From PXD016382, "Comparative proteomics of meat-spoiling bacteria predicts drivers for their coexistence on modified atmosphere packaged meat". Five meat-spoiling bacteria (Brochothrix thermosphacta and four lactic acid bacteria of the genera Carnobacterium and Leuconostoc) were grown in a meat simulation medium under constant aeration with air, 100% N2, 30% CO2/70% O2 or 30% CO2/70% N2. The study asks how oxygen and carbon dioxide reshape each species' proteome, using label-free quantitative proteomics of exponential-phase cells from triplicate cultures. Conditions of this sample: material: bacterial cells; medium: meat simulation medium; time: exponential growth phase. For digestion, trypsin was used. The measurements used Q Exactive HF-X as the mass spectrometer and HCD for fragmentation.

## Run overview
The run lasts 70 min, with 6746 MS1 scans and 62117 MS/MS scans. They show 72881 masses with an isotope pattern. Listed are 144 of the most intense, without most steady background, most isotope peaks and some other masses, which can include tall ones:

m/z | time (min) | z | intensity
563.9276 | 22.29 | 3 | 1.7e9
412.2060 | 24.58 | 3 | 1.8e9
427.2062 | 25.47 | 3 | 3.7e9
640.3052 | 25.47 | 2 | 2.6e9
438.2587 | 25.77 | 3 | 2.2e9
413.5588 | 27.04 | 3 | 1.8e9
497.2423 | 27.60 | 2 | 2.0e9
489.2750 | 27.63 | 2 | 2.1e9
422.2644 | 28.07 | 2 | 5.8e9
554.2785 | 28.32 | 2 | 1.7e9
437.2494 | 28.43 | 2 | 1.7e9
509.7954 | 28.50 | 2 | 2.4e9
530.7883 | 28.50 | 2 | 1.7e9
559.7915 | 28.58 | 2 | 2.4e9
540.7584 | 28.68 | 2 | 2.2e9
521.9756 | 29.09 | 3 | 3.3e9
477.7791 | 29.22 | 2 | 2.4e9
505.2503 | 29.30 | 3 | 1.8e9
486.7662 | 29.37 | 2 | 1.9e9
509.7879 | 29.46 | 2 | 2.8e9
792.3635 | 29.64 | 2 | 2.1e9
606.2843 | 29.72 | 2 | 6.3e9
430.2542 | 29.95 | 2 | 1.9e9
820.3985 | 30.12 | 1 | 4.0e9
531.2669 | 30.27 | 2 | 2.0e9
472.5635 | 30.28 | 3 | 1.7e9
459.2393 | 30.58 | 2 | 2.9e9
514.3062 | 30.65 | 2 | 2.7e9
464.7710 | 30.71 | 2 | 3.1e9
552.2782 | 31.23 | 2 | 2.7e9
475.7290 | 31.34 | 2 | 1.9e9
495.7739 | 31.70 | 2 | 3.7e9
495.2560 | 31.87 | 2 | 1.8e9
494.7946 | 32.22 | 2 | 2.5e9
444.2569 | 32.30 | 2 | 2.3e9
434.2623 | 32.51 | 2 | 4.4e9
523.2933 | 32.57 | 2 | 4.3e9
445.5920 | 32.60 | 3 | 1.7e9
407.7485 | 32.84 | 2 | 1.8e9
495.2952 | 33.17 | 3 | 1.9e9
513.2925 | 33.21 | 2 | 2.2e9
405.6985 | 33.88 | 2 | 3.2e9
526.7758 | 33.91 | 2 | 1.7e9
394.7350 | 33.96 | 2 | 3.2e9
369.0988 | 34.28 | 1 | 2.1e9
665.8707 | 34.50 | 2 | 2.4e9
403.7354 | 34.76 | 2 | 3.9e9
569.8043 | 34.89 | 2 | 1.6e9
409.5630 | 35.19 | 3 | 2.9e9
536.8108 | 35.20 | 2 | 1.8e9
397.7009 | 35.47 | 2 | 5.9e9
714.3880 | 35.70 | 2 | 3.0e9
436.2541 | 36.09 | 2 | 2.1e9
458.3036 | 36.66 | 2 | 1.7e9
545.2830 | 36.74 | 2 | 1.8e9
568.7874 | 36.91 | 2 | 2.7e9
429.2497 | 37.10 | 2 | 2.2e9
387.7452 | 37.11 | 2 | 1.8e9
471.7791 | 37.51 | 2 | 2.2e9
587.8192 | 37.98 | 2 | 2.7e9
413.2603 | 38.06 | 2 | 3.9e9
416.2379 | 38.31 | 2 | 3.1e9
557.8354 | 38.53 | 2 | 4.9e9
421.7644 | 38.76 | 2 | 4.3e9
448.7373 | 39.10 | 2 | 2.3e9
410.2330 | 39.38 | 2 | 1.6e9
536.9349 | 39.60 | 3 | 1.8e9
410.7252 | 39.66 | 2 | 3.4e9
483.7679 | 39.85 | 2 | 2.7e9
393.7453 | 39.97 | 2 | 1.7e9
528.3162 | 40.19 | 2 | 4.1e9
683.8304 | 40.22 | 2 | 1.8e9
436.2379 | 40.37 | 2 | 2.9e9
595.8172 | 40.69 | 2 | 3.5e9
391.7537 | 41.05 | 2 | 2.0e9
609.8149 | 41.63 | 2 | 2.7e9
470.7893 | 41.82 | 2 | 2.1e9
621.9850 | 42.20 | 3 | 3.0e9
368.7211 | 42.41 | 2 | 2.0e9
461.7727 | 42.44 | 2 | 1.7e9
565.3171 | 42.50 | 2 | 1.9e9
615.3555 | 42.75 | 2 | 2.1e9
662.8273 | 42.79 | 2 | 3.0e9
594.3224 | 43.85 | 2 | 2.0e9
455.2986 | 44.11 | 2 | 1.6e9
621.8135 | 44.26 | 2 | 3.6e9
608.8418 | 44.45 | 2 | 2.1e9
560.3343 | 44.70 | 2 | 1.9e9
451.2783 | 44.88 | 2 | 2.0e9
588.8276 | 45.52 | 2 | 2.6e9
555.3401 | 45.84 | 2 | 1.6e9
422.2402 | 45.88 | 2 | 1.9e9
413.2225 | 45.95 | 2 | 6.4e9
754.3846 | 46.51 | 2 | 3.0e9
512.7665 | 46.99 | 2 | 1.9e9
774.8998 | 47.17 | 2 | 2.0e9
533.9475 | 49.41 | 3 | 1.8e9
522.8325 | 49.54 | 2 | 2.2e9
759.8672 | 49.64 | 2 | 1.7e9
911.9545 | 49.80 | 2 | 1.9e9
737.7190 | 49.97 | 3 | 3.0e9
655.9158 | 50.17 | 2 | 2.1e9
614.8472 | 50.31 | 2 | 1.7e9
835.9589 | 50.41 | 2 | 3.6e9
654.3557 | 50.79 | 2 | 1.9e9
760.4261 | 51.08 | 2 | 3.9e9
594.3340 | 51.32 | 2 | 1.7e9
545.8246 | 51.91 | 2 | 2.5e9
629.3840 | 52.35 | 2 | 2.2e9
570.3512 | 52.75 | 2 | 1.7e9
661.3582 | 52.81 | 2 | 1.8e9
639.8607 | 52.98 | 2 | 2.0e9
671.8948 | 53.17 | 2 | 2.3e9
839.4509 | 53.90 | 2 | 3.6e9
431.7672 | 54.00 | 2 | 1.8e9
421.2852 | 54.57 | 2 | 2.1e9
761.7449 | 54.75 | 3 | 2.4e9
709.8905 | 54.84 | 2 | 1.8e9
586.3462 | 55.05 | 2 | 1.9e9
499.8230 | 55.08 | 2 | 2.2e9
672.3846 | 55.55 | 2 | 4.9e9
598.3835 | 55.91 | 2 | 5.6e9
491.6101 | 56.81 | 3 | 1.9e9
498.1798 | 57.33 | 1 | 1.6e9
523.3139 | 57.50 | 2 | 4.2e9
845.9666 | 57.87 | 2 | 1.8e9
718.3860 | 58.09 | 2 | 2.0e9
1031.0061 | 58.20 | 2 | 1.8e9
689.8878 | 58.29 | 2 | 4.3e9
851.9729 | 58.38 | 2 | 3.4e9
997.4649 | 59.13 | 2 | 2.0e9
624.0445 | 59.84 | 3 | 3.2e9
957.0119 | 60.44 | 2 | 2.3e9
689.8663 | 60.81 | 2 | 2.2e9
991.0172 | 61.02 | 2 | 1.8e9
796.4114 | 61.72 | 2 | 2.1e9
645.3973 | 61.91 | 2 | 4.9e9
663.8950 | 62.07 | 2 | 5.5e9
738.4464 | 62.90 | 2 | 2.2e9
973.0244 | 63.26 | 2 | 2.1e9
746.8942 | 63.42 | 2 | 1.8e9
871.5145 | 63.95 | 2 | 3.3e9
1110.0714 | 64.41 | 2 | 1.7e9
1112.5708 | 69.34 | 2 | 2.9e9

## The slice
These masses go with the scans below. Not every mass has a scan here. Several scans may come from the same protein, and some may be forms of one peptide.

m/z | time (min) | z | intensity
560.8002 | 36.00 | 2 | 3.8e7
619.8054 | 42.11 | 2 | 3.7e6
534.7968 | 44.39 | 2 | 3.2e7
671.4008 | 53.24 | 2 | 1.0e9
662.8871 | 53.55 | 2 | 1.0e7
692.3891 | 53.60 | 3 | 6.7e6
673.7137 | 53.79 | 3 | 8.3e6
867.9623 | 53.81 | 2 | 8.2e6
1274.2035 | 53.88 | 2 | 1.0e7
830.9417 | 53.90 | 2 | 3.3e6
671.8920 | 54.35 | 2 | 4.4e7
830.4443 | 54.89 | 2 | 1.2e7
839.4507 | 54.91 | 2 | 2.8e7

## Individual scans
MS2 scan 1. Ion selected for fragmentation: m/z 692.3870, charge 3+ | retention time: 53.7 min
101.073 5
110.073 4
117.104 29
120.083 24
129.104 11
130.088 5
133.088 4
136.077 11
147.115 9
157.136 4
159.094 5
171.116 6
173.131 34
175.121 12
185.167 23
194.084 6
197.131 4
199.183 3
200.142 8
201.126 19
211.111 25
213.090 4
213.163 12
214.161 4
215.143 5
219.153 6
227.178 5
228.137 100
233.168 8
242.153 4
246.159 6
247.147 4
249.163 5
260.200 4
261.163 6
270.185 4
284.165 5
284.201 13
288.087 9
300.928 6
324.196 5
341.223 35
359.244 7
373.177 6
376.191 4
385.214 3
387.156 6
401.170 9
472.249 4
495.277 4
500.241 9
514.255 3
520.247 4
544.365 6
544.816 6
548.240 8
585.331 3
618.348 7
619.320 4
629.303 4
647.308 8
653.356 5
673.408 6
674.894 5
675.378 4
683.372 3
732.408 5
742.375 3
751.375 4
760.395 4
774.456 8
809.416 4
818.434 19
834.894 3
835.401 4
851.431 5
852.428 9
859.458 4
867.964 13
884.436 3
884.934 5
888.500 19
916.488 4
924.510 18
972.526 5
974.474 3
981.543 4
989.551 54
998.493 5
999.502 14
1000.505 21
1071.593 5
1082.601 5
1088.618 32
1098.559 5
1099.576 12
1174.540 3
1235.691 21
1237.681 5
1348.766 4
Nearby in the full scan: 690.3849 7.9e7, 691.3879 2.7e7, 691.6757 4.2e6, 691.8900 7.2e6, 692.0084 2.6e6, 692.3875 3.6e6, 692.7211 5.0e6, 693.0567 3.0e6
Peptide: VQLVGDDLFVTNTEK(cam)LAR (prob. 90%)
Source protein: Enolase (eno, A0A2R7ZY60)
Peaks accounted for:
175.12  y1+
246.16  y2+
359.24  y3+
544.37  y4+
673.41  y5+
774.46  y6+
888.50  y7+
989.55  y8+
495.28  y8++
1088.62  y9+
544.82  y9++
1235.69  y10+
618.35  y10++
1348.77  y11+
674.89  y11++
732.41  y12++
818.43  y14++
867.96  y15++
924.51  y16++
228.14  b2+
341.22  b3+
972.53  y8-NH3+
1071.59  y9-NH3+
859.46  y15-NH3++
211.11  b2-NH3+
324.20  b3-NH3+
200.14  a2+
173.13  int. VT-CO
185.17  int. LV-CO
201.13  int. VT
213.16  int. LV
219.15  int. FV-CO
233.17  int. LF-CO
242.15  int. QL
247.15  int. FV
261.16  int. LF
270.19  int. LVG
288.09  int. GDD
376.19  int. DLF
385.21  int. LVGD
387.16  int. VGDD
401.17  int. GDDL
101.07  imm. Q
120.08  imm. F

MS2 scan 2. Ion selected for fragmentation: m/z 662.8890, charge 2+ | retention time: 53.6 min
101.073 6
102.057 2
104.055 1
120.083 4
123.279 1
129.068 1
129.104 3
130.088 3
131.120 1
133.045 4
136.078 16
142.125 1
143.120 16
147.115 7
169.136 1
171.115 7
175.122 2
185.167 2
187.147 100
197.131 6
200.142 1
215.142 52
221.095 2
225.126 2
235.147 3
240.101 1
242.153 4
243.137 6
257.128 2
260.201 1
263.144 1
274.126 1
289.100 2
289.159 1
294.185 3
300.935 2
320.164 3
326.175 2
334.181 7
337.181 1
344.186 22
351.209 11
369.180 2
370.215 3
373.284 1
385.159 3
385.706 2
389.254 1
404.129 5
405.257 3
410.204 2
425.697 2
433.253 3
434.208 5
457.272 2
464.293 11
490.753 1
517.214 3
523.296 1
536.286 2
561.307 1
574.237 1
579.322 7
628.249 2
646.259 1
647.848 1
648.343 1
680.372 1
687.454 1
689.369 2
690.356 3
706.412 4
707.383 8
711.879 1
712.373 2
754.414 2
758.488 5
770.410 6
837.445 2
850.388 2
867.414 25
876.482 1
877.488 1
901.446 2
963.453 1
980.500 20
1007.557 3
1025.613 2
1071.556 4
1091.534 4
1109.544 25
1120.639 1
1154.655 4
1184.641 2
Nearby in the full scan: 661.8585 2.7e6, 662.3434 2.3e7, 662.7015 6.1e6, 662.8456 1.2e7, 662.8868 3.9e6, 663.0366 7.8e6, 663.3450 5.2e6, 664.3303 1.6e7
Peptide: GIEN(-nh3)GIANSILIK (prob. 40%)
Source protein: Enolase (eno, A0A2R7ZY60), if the peptide is right
Peaks accounted for:
147.12  y1+
260.20  y2+
373.28  y3+
687.45  y6+
758.49  y7+
1025.61  y10+
1154.66  y11+
171.12  b2+
129.10  y1-H2O+
130.09  y1-NH3+
143.12  a2+
102.06  imm. E

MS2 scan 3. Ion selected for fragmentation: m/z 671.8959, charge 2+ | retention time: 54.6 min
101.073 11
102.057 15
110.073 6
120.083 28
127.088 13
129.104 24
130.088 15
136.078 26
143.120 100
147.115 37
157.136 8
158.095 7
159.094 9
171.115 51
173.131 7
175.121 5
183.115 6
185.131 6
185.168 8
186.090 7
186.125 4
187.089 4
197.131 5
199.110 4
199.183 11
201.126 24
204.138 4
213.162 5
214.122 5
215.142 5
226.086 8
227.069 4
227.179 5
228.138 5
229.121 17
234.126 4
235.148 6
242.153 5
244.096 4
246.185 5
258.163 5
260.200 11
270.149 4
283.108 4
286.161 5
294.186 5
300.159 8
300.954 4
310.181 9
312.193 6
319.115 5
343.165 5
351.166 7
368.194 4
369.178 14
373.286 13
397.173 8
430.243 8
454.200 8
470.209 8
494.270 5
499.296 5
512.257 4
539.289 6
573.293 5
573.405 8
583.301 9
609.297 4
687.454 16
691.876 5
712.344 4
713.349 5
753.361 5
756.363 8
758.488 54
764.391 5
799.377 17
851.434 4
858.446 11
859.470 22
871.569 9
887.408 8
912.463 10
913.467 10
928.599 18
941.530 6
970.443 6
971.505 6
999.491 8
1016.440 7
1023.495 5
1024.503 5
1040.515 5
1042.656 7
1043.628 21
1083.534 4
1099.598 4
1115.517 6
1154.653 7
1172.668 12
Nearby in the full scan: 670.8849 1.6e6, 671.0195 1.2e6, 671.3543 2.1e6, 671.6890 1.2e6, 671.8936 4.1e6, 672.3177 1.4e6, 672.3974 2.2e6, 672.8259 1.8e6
Peptide: GIEN(deam)GIANSILIK (prob. 99%)
Source protein: Enolase (eno, A0A2R7ZY60)
Peaks accounted for:
147.12  y1+
260.20  y2+
373.29  y3+
573.41  y5+
687.45  y6+
758.49  y7+
871.57  y8+
928.60  y9+
1043.63  y10+
1172.67  y11+
171.12  b2+
300.16  b3+
129.10  y1-H2O+
130.09  y1-NH3+
1154.65  y11-H2O+
397.17  b4-H2O+
454.20  b5-H2O+
143.12  a2+
242.15  int. GIA
102.06  imm. E

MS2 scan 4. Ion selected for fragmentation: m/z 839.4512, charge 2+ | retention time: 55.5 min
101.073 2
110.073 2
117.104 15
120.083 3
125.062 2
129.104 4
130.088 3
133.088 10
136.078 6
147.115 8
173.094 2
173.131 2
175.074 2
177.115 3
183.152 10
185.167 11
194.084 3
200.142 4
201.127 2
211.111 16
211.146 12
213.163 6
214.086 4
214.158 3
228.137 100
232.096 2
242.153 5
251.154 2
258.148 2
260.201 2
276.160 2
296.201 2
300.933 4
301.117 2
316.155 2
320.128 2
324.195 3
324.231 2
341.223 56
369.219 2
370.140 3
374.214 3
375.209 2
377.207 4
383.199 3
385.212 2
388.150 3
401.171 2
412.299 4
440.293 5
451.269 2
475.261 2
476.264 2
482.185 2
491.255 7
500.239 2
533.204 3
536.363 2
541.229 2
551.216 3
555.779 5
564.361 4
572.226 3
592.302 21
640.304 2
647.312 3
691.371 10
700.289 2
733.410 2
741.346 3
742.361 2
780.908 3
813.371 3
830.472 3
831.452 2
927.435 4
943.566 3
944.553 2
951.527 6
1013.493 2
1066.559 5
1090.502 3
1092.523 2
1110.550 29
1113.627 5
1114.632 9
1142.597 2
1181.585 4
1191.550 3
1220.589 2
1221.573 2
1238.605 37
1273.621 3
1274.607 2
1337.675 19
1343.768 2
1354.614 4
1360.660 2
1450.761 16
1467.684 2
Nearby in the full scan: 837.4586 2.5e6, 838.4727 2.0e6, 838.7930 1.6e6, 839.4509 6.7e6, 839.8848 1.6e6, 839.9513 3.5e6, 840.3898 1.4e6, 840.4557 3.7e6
Compared with scan 1, this peptide measures about 397.25 Da lighter. Shared peaks include that scan's b2+ and b3+. Moved by the same mass: that scan's y4+ to 147.12 (y1+ here), y5+ to 276.16 (y2+ here), y6+ to 377.21 (y3+ here), y7+ to 491.26 (y4+ here), y8+ to 592.30 (y5+ here).
Peptide: VQLVGDDLFVTNTEK (prob. 99%)
Source protein: Enolase (eno, A0A2R7ZY60)
Peaks accounted for:
147.12  y1+
276.16  y2+
377.21  y3+
491.26  y4+
592.30  y5+
691.37  y6+
951.53  y8+
476.26  y8++
1066.56  y9+
1181.59  y10+
1238.61  y11+
1337.68  y12+
1450.76  y13+
228.14  b2+
341.22  b3+
440.29  b4+
129.10  y1-H2O+
130.09  y1-NH3+
258.15  y2-H2O+
1220.59  y11-H2O+
1221.57  y11-NH3+
780.91  y14-H2O++
211.11  b2-NH3+
324.20  b3-NH3+
200.14  a2+
412.30  a4+
173.13  int. VT-CO
185.17  int. LV-CO
201.13  int. VT
213.16  int. LV
214.16  int. QL-CO
242.15  int. QL
385.21  int. LVGD
401.17  int. GDDL
475.26  int. DLFV
101.07  imm. Q
120.08  imm. F

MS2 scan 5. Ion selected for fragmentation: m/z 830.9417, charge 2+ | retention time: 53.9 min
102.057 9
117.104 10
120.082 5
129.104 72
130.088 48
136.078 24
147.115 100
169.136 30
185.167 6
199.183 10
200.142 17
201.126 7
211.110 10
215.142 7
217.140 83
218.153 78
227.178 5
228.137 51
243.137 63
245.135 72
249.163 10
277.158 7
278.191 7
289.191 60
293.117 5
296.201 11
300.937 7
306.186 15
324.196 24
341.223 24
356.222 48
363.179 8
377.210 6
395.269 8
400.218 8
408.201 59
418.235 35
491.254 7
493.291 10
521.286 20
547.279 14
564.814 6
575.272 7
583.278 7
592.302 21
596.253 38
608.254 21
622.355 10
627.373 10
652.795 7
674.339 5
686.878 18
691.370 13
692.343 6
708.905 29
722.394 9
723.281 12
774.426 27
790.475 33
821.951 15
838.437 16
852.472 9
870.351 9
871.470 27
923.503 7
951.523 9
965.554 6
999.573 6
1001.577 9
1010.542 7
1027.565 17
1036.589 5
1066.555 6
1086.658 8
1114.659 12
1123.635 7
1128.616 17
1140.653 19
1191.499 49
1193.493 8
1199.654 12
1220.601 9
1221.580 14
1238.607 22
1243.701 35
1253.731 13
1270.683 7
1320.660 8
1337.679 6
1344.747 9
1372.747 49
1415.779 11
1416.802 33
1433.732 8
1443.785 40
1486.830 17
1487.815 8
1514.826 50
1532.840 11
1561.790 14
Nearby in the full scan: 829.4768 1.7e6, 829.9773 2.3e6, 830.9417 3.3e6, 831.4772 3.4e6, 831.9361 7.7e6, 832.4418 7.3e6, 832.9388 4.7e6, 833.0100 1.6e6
Peptide: unknown

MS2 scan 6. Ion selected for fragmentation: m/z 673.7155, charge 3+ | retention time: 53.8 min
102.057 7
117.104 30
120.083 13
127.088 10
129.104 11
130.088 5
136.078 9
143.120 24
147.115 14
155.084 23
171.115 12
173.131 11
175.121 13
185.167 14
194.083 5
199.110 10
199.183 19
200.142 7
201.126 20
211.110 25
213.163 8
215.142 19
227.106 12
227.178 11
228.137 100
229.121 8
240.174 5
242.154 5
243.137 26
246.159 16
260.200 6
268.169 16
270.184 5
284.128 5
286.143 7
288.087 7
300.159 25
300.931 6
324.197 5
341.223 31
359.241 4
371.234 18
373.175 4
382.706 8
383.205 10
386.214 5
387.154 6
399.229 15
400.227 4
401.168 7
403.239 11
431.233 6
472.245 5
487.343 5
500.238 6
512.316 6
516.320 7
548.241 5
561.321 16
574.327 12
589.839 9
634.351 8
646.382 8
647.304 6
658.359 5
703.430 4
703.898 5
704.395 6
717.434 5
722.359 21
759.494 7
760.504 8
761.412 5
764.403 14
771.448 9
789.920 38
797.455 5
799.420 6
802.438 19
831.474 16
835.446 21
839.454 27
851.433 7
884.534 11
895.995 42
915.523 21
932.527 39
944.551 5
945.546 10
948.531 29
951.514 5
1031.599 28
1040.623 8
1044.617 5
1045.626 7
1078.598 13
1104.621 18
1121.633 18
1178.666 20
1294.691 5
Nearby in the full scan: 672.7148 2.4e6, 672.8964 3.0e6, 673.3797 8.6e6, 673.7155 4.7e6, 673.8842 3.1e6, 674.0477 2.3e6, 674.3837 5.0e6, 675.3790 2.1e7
Peptide: VQLVGDDLFVTNTEKLAR via the M+1 peak (prob. 99%)
Source protein: Enolase (eno, A0A2R7ZY60)
Peaks accounted for:
175.12  y1+
246.16  y2+
359.24  y3+
487.34  y4+
717.43  y6+
831.47  y7+
932.53  y8+
1031.60  y9+
1178.67  y10+
589.84  y10++
646.38  y11++
703.90  y12++
761.41  y13++
789.92  y14++
839.45  y15++
896.00  y16++
228.14  b2+
341.22  b3+
951.51  y17-NH3++
211.11  b2-NH3+
324.20  b3-NH3+
200.14  a2+
270.18  int. LVG
288.09  int. GDD
371.23  int. EKL
387.15  int. VGDD
102.06  imm. E
120.08  imm. F
704.40  y12++ isotope

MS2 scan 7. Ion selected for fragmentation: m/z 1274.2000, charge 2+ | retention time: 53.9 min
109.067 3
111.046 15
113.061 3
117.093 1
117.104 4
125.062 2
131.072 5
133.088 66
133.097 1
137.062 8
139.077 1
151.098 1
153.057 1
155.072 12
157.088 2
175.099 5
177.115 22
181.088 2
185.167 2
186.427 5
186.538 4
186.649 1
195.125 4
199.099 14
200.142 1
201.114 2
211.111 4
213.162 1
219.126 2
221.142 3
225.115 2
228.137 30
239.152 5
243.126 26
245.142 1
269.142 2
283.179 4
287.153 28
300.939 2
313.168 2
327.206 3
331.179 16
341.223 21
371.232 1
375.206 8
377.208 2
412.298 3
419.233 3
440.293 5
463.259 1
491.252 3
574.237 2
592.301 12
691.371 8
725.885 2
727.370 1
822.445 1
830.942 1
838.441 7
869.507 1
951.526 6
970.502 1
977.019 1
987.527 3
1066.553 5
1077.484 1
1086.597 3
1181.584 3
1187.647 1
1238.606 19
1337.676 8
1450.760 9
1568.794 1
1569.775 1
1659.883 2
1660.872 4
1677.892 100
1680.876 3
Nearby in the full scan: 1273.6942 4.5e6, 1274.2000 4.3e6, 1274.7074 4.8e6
Against scan 4, this peptide measures about 869.50 Da heavier. The peaks in common include that scan's y5+, y6+, y8+, y9+, y10+, y11+, y12+ and y13+.
Peptide: LTEVLGEKVQLVGDDLFVTNTEK (prob. 99%)
Source protein: Enolase (eno, A0A2R7ZY60)
Peaks accounted for:
377.21  y3+
491.25  y4+
592.30  y5+
691.37  y6+
838.44  y7+
951.53  y8+
1066.55  y9+
1181.58  y10+
1238.61  y11+
1337.68  y12+
1450.76  y13+
725.89  y13++
1677.89  y15+
1659.88  y15-H2O+
1660.87  y15-NH3+
830.94  y15-NH3++
987.53  y18-H2O++
341.22  int. VQL
440.29  int. VQLV

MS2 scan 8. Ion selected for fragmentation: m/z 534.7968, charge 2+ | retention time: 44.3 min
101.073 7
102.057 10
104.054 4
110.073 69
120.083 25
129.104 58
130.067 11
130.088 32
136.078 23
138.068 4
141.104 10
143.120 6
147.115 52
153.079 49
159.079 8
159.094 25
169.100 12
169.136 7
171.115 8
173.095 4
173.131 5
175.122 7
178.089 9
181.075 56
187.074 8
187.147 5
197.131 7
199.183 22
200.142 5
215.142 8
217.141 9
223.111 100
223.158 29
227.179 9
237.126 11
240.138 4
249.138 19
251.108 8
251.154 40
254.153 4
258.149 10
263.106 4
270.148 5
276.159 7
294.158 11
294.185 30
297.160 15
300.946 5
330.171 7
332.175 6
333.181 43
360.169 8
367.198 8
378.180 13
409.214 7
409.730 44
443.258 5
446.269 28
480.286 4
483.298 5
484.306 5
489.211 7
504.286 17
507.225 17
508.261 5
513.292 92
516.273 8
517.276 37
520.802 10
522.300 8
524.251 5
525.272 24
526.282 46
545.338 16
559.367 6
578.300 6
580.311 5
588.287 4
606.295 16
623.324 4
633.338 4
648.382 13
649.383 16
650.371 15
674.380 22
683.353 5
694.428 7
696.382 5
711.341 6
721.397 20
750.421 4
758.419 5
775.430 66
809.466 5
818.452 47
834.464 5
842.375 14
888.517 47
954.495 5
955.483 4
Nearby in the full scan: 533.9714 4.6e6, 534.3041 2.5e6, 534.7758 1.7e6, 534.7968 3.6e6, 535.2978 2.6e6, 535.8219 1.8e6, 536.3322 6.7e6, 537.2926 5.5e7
Peptide: (carb)-HLTEVLGEK (prob. 90%)
Source protein: Enolase (eno, A0A2R7ZY60)
Peaks accounted for:
147.12  y1+
276.16  y2+
333.18  y3+
446.27  y4+
545.34  y5+
674.38  y6+
775.43  y7+
888.52  y8+
181.08  b1+
294.16  b2+
524.25  b4+
623.32  b5+
129.10  y1-H2O+
130.09  y1-NH3+
258.15  y2-H2O+
153.08  a1+
526.28  p-NH3++
330.17  int. TEV
443.26  int. LTEV
102.06  imm. E
110.07  imm. H

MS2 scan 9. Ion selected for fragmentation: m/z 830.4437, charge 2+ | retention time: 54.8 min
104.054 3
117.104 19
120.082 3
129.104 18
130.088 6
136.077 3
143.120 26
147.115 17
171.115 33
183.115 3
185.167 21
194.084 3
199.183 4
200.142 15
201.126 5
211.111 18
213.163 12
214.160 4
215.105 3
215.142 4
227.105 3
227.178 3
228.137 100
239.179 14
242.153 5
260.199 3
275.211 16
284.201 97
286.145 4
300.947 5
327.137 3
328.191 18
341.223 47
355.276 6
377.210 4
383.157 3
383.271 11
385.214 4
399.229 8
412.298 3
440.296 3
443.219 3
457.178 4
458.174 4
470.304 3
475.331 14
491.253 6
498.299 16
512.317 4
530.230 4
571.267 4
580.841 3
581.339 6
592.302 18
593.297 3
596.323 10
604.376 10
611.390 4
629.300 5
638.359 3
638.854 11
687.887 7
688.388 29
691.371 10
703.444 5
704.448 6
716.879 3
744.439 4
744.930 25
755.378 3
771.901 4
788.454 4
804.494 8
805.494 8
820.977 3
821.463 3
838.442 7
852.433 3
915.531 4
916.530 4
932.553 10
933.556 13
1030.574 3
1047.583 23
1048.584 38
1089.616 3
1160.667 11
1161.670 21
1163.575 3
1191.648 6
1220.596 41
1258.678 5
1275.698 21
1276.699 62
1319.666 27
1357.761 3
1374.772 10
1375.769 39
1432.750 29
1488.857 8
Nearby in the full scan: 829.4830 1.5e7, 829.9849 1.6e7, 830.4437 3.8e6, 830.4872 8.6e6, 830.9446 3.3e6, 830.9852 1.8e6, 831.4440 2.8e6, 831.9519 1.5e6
Peptide: VQLVGDD(-h2o)LFVTNTEK (prob. 50%) or VQLVGD(-h2o)DLFVTNTEK (prob. 40%)
Source protein: Enolase (eno, A0A2R7ZY60)
Peaks accounted for, assuming the first:
147.12  y1+
377.21  y3+
491.25  y4+
592.30  y5+
691.37  y6+
838.44  y7+
1163.58  y10+
1220.60  y11+
1319.67  y12+
1432.75  y13+
716.88  y13++
228.14  b2+
341.22  b3+
440.30  b4+
129.10  y1-H2O+
130.09  y1-NH3+
771.90  y14-H2O++
211.11  b2-NH3+
200.14  a2+
412.30  a4+
385.21  int. LVGD
120.08  imm. F

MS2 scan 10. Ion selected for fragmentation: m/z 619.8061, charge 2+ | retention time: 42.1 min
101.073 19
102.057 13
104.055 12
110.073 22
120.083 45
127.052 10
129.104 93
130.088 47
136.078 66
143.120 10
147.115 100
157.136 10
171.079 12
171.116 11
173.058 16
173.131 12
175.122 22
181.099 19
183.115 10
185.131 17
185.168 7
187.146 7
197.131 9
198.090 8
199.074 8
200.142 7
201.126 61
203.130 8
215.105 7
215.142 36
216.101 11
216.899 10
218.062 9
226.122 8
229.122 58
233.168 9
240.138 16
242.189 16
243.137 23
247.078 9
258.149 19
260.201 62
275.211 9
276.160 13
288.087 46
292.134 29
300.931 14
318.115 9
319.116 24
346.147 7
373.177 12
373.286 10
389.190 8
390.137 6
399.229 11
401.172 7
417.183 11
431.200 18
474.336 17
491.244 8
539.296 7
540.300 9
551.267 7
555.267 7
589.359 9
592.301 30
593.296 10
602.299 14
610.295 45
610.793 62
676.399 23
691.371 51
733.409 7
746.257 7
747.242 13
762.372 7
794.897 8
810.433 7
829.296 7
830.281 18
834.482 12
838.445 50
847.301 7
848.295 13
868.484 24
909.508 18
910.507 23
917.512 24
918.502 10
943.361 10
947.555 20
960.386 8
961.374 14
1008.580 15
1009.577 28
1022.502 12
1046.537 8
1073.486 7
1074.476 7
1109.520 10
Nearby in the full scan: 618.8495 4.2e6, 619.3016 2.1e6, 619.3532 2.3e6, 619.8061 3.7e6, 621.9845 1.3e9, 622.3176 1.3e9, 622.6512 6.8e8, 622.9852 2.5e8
Against scan 4, this peptide measures about 439.29 Da lighter. Recurring here: that scan's y1+, y2+, y5+ and y6+.
Peptide: GDDLFVTNTEK (prob. 99%)
Source protein: Enolase (eno, A0A2R7ZY60)
Peaks accounted for:
147.12  y1+
276.16  y2+
592.30  y5+
691.37  y6+
838.45  y7+
173.06  b2+
288.09  b3+
401.17  b4+
129.10  y1-H2O+
130.09  y1-NH3+
258.15  y2-H2O+
373.18  a4+
102.06  imm. E
120.08  imm. F

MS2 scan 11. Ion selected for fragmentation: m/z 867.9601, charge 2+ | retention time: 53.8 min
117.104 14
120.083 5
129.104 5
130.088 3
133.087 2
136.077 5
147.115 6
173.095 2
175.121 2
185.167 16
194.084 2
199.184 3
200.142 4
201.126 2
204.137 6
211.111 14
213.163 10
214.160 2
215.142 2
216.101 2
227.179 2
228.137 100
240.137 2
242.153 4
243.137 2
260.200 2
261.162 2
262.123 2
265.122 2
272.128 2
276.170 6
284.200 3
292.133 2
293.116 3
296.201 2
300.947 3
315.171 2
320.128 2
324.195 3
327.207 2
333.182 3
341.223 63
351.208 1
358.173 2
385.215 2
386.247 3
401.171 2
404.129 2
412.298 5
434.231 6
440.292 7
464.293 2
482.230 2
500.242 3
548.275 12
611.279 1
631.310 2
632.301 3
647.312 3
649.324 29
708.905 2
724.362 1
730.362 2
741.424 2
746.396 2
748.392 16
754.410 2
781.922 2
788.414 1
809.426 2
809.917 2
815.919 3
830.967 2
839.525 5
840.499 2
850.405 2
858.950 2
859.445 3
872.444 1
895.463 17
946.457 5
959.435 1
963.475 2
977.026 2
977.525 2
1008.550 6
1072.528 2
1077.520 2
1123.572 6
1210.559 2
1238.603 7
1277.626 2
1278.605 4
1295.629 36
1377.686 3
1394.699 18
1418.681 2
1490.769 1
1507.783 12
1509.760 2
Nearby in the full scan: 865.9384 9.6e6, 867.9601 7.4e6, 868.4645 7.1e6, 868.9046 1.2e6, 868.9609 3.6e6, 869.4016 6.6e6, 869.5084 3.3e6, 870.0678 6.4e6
Against scan 4, the neutral mass is about 57.02 Da heavier. The peaks in common include that scan's b2+, b3+, b4+ and y1+. Shifted by that mass: that scan's y2+ to 333.18, y3+ to 434.23, y4+ to 548.28, y5+ to 649.32, y6+ to 748.39.
Peptide: VQLVGDDLFVTNTE(cam)K (prob. 75%)
Source protein: Enolase (eno, A0A2R7ZY60), if the peptide is right
Peaks accounted for:
147.12  y1+
333.18  y2+
434.23  y3+
548.28  y4+
649.32  y5+
748.39  y6+
895.46  y7+
1008.55  y8+
1123.57  y9+
1238.60  y10+
1295.63  y11+
1394.70  y12+
1507.78  y13+
228.14  b2+
341.22  b3+
440.29  b4+
129.10  y1-H2O+
130.09  y1-NH3+
315.17  y2-H2O+
631.31  y5-H2O+
632.30  y5-NH3+
1277.63  y11-H2O+
1278.61  y11-NH3+
1490.77  y13-NH3+
809.43  y14-H2O++
809.92  y14-NH3++
211.11  b2-NH3+
324.20  b3-NH3+
200.14  a2+
412.30  a4+
858.95  p-H2O++
859.45  p-NH3++
185.17  int. LV-CO
201.13  int. VT
213.16  int. LV
214.16  int. QL-CO
216.10  int. TN
242.15  int. QL
261.16  int. LF
272.13  int. VGD
385.22  int. LVGD
401.17  int. GDDL
120.08  imm. F

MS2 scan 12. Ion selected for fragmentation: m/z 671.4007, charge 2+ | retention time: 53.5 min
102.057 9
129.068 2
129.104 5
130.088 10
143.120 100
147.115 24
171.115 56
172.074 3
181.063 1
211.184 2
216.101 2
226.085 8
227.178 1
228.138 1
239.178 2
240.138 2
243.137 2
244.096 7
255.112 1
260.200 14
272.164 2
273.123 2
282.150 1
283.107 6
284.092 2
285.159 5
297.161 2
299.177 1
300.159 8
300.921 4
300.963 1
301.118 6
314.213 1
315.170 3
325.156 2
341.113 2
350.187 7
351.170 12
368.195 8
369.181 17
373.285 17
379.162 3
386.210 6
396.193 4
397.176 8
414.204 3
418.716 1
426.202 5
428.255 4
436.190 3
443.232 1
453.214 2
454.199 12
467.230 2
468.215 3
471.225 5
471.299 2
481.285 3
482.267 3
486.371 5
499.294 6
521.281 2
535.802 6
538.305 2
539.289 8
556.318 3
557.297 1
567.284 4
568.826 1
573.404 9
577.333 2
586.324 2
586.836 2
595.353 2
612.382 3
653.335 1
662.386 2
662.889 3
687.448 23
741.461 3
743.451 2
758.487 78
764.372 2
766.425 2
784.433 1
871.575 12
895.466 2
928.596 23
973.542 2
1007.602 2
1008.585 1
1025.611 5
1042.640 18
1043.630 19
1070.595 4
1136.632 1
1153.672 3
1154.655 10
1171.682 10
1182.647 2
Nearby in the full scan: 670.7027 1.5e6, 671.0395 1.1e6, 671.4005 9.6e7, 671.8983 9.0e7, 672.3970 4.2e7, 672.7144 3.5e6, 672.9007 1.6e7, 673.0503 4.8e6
Compared with scan 3, the neutral mass is about 0.99 Da lighter. Recurring here: scan 3's y1+, y2+, y3+, y5+, y6+, y7+, y8+ and y9+. Shifted by that mass: that scan's y10+ to 1042.64, y11+ to 1171.68.
Peptide: GIENGIANSILIK (prob. 99%)
Source protein: Enolase (eno, A0A2R7ZY60)
Peaks accounted for:
147.12  y1+
260.20  y2+
373.29  y3+
486.37  y4+
573.40  y5+
687.45  y6+
758.49  y7+
871.58  y8+
928.60  y9+
1042.64  y10+
1171.68  y11+
171.12  b2+
300.16  b3+
414.20  b4+
471.23  b5+
129.10  y1-H2O+
130.09  y1-NH3+
741.46  y7-NH3+
1025.61  y10-NH3+
1153.67  y11-H2O+
1154.66  y11-NH3+
282.15  b3-H2O+
396.19  b4-H2O+
397.18  b4-NH3+
453.21  b5-H2O+
454.20  b5-NH3+
567.28  b6-NH3+
143.12  a2+
272.16  a3+
386.21  a4+
443.23  a5+
662.89  p-NH3++
172.07  int. NG
216.10  int. EN-CO
226.09  int. EN-H2O
227.18  int. IL
243.14  int. IE
244.10  int. EN
255.11  int. ANS-H2O
273.12  int. ANS
283.11  int. ENG-H2O
285.16  int. NGI
297.16  int. NSI-H2O
299.18  int. IAN
301.12  int. ENG
314.21  int. SIL
315.17  int. NSI
428.26  int. NSIL
102.06  imm. E

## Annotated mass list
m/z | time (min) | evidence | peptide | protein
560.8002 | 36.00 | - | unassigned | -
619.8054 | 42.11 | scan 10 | GDDLFVTNTEK | eno
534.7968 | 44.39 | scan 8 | (carb)-HLTEVLGEK | eno
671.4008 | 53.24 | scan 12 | GIENGIANSILIK | eno
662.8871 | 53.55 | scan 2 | GIEN(-nh3)GIANSILIK (only a guess) | eno, if the peptide is right
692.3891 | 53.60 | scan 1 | VQLVGDDLFVTNTEK(cam)LAR | eno
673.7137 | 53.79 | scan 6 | VQLVGDDLFVTNTEKLAR via the M+1 peak | eno
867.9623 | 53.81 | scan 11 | VQLVGDDLFVTNTE(cam)K (uncertain) | eno, if the peptide is right
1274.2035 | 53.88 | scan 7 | LTEVLGEKVQLVGDDLFVTNTEK | eno
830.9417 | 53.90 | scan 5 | unassigned | -
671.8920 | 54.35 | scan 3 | GIEN(deam)GIANSILIK | eno
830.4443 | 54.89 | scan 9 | VQLVGDD(-h2o)LFVTNTEK (site uncertain) | eno
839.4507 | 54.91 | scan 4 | VQLVGDDLFVTNTEK | eno

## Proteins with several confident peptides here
- Scans 1, 3, 4, 6, 7, 8, 9, 10 and 12: 6 peptides of Enolase (eno, A0A2R7ZY60). These scans cover residues 300-339 of its 431 residues. Scans 2 and 11 may belong here too.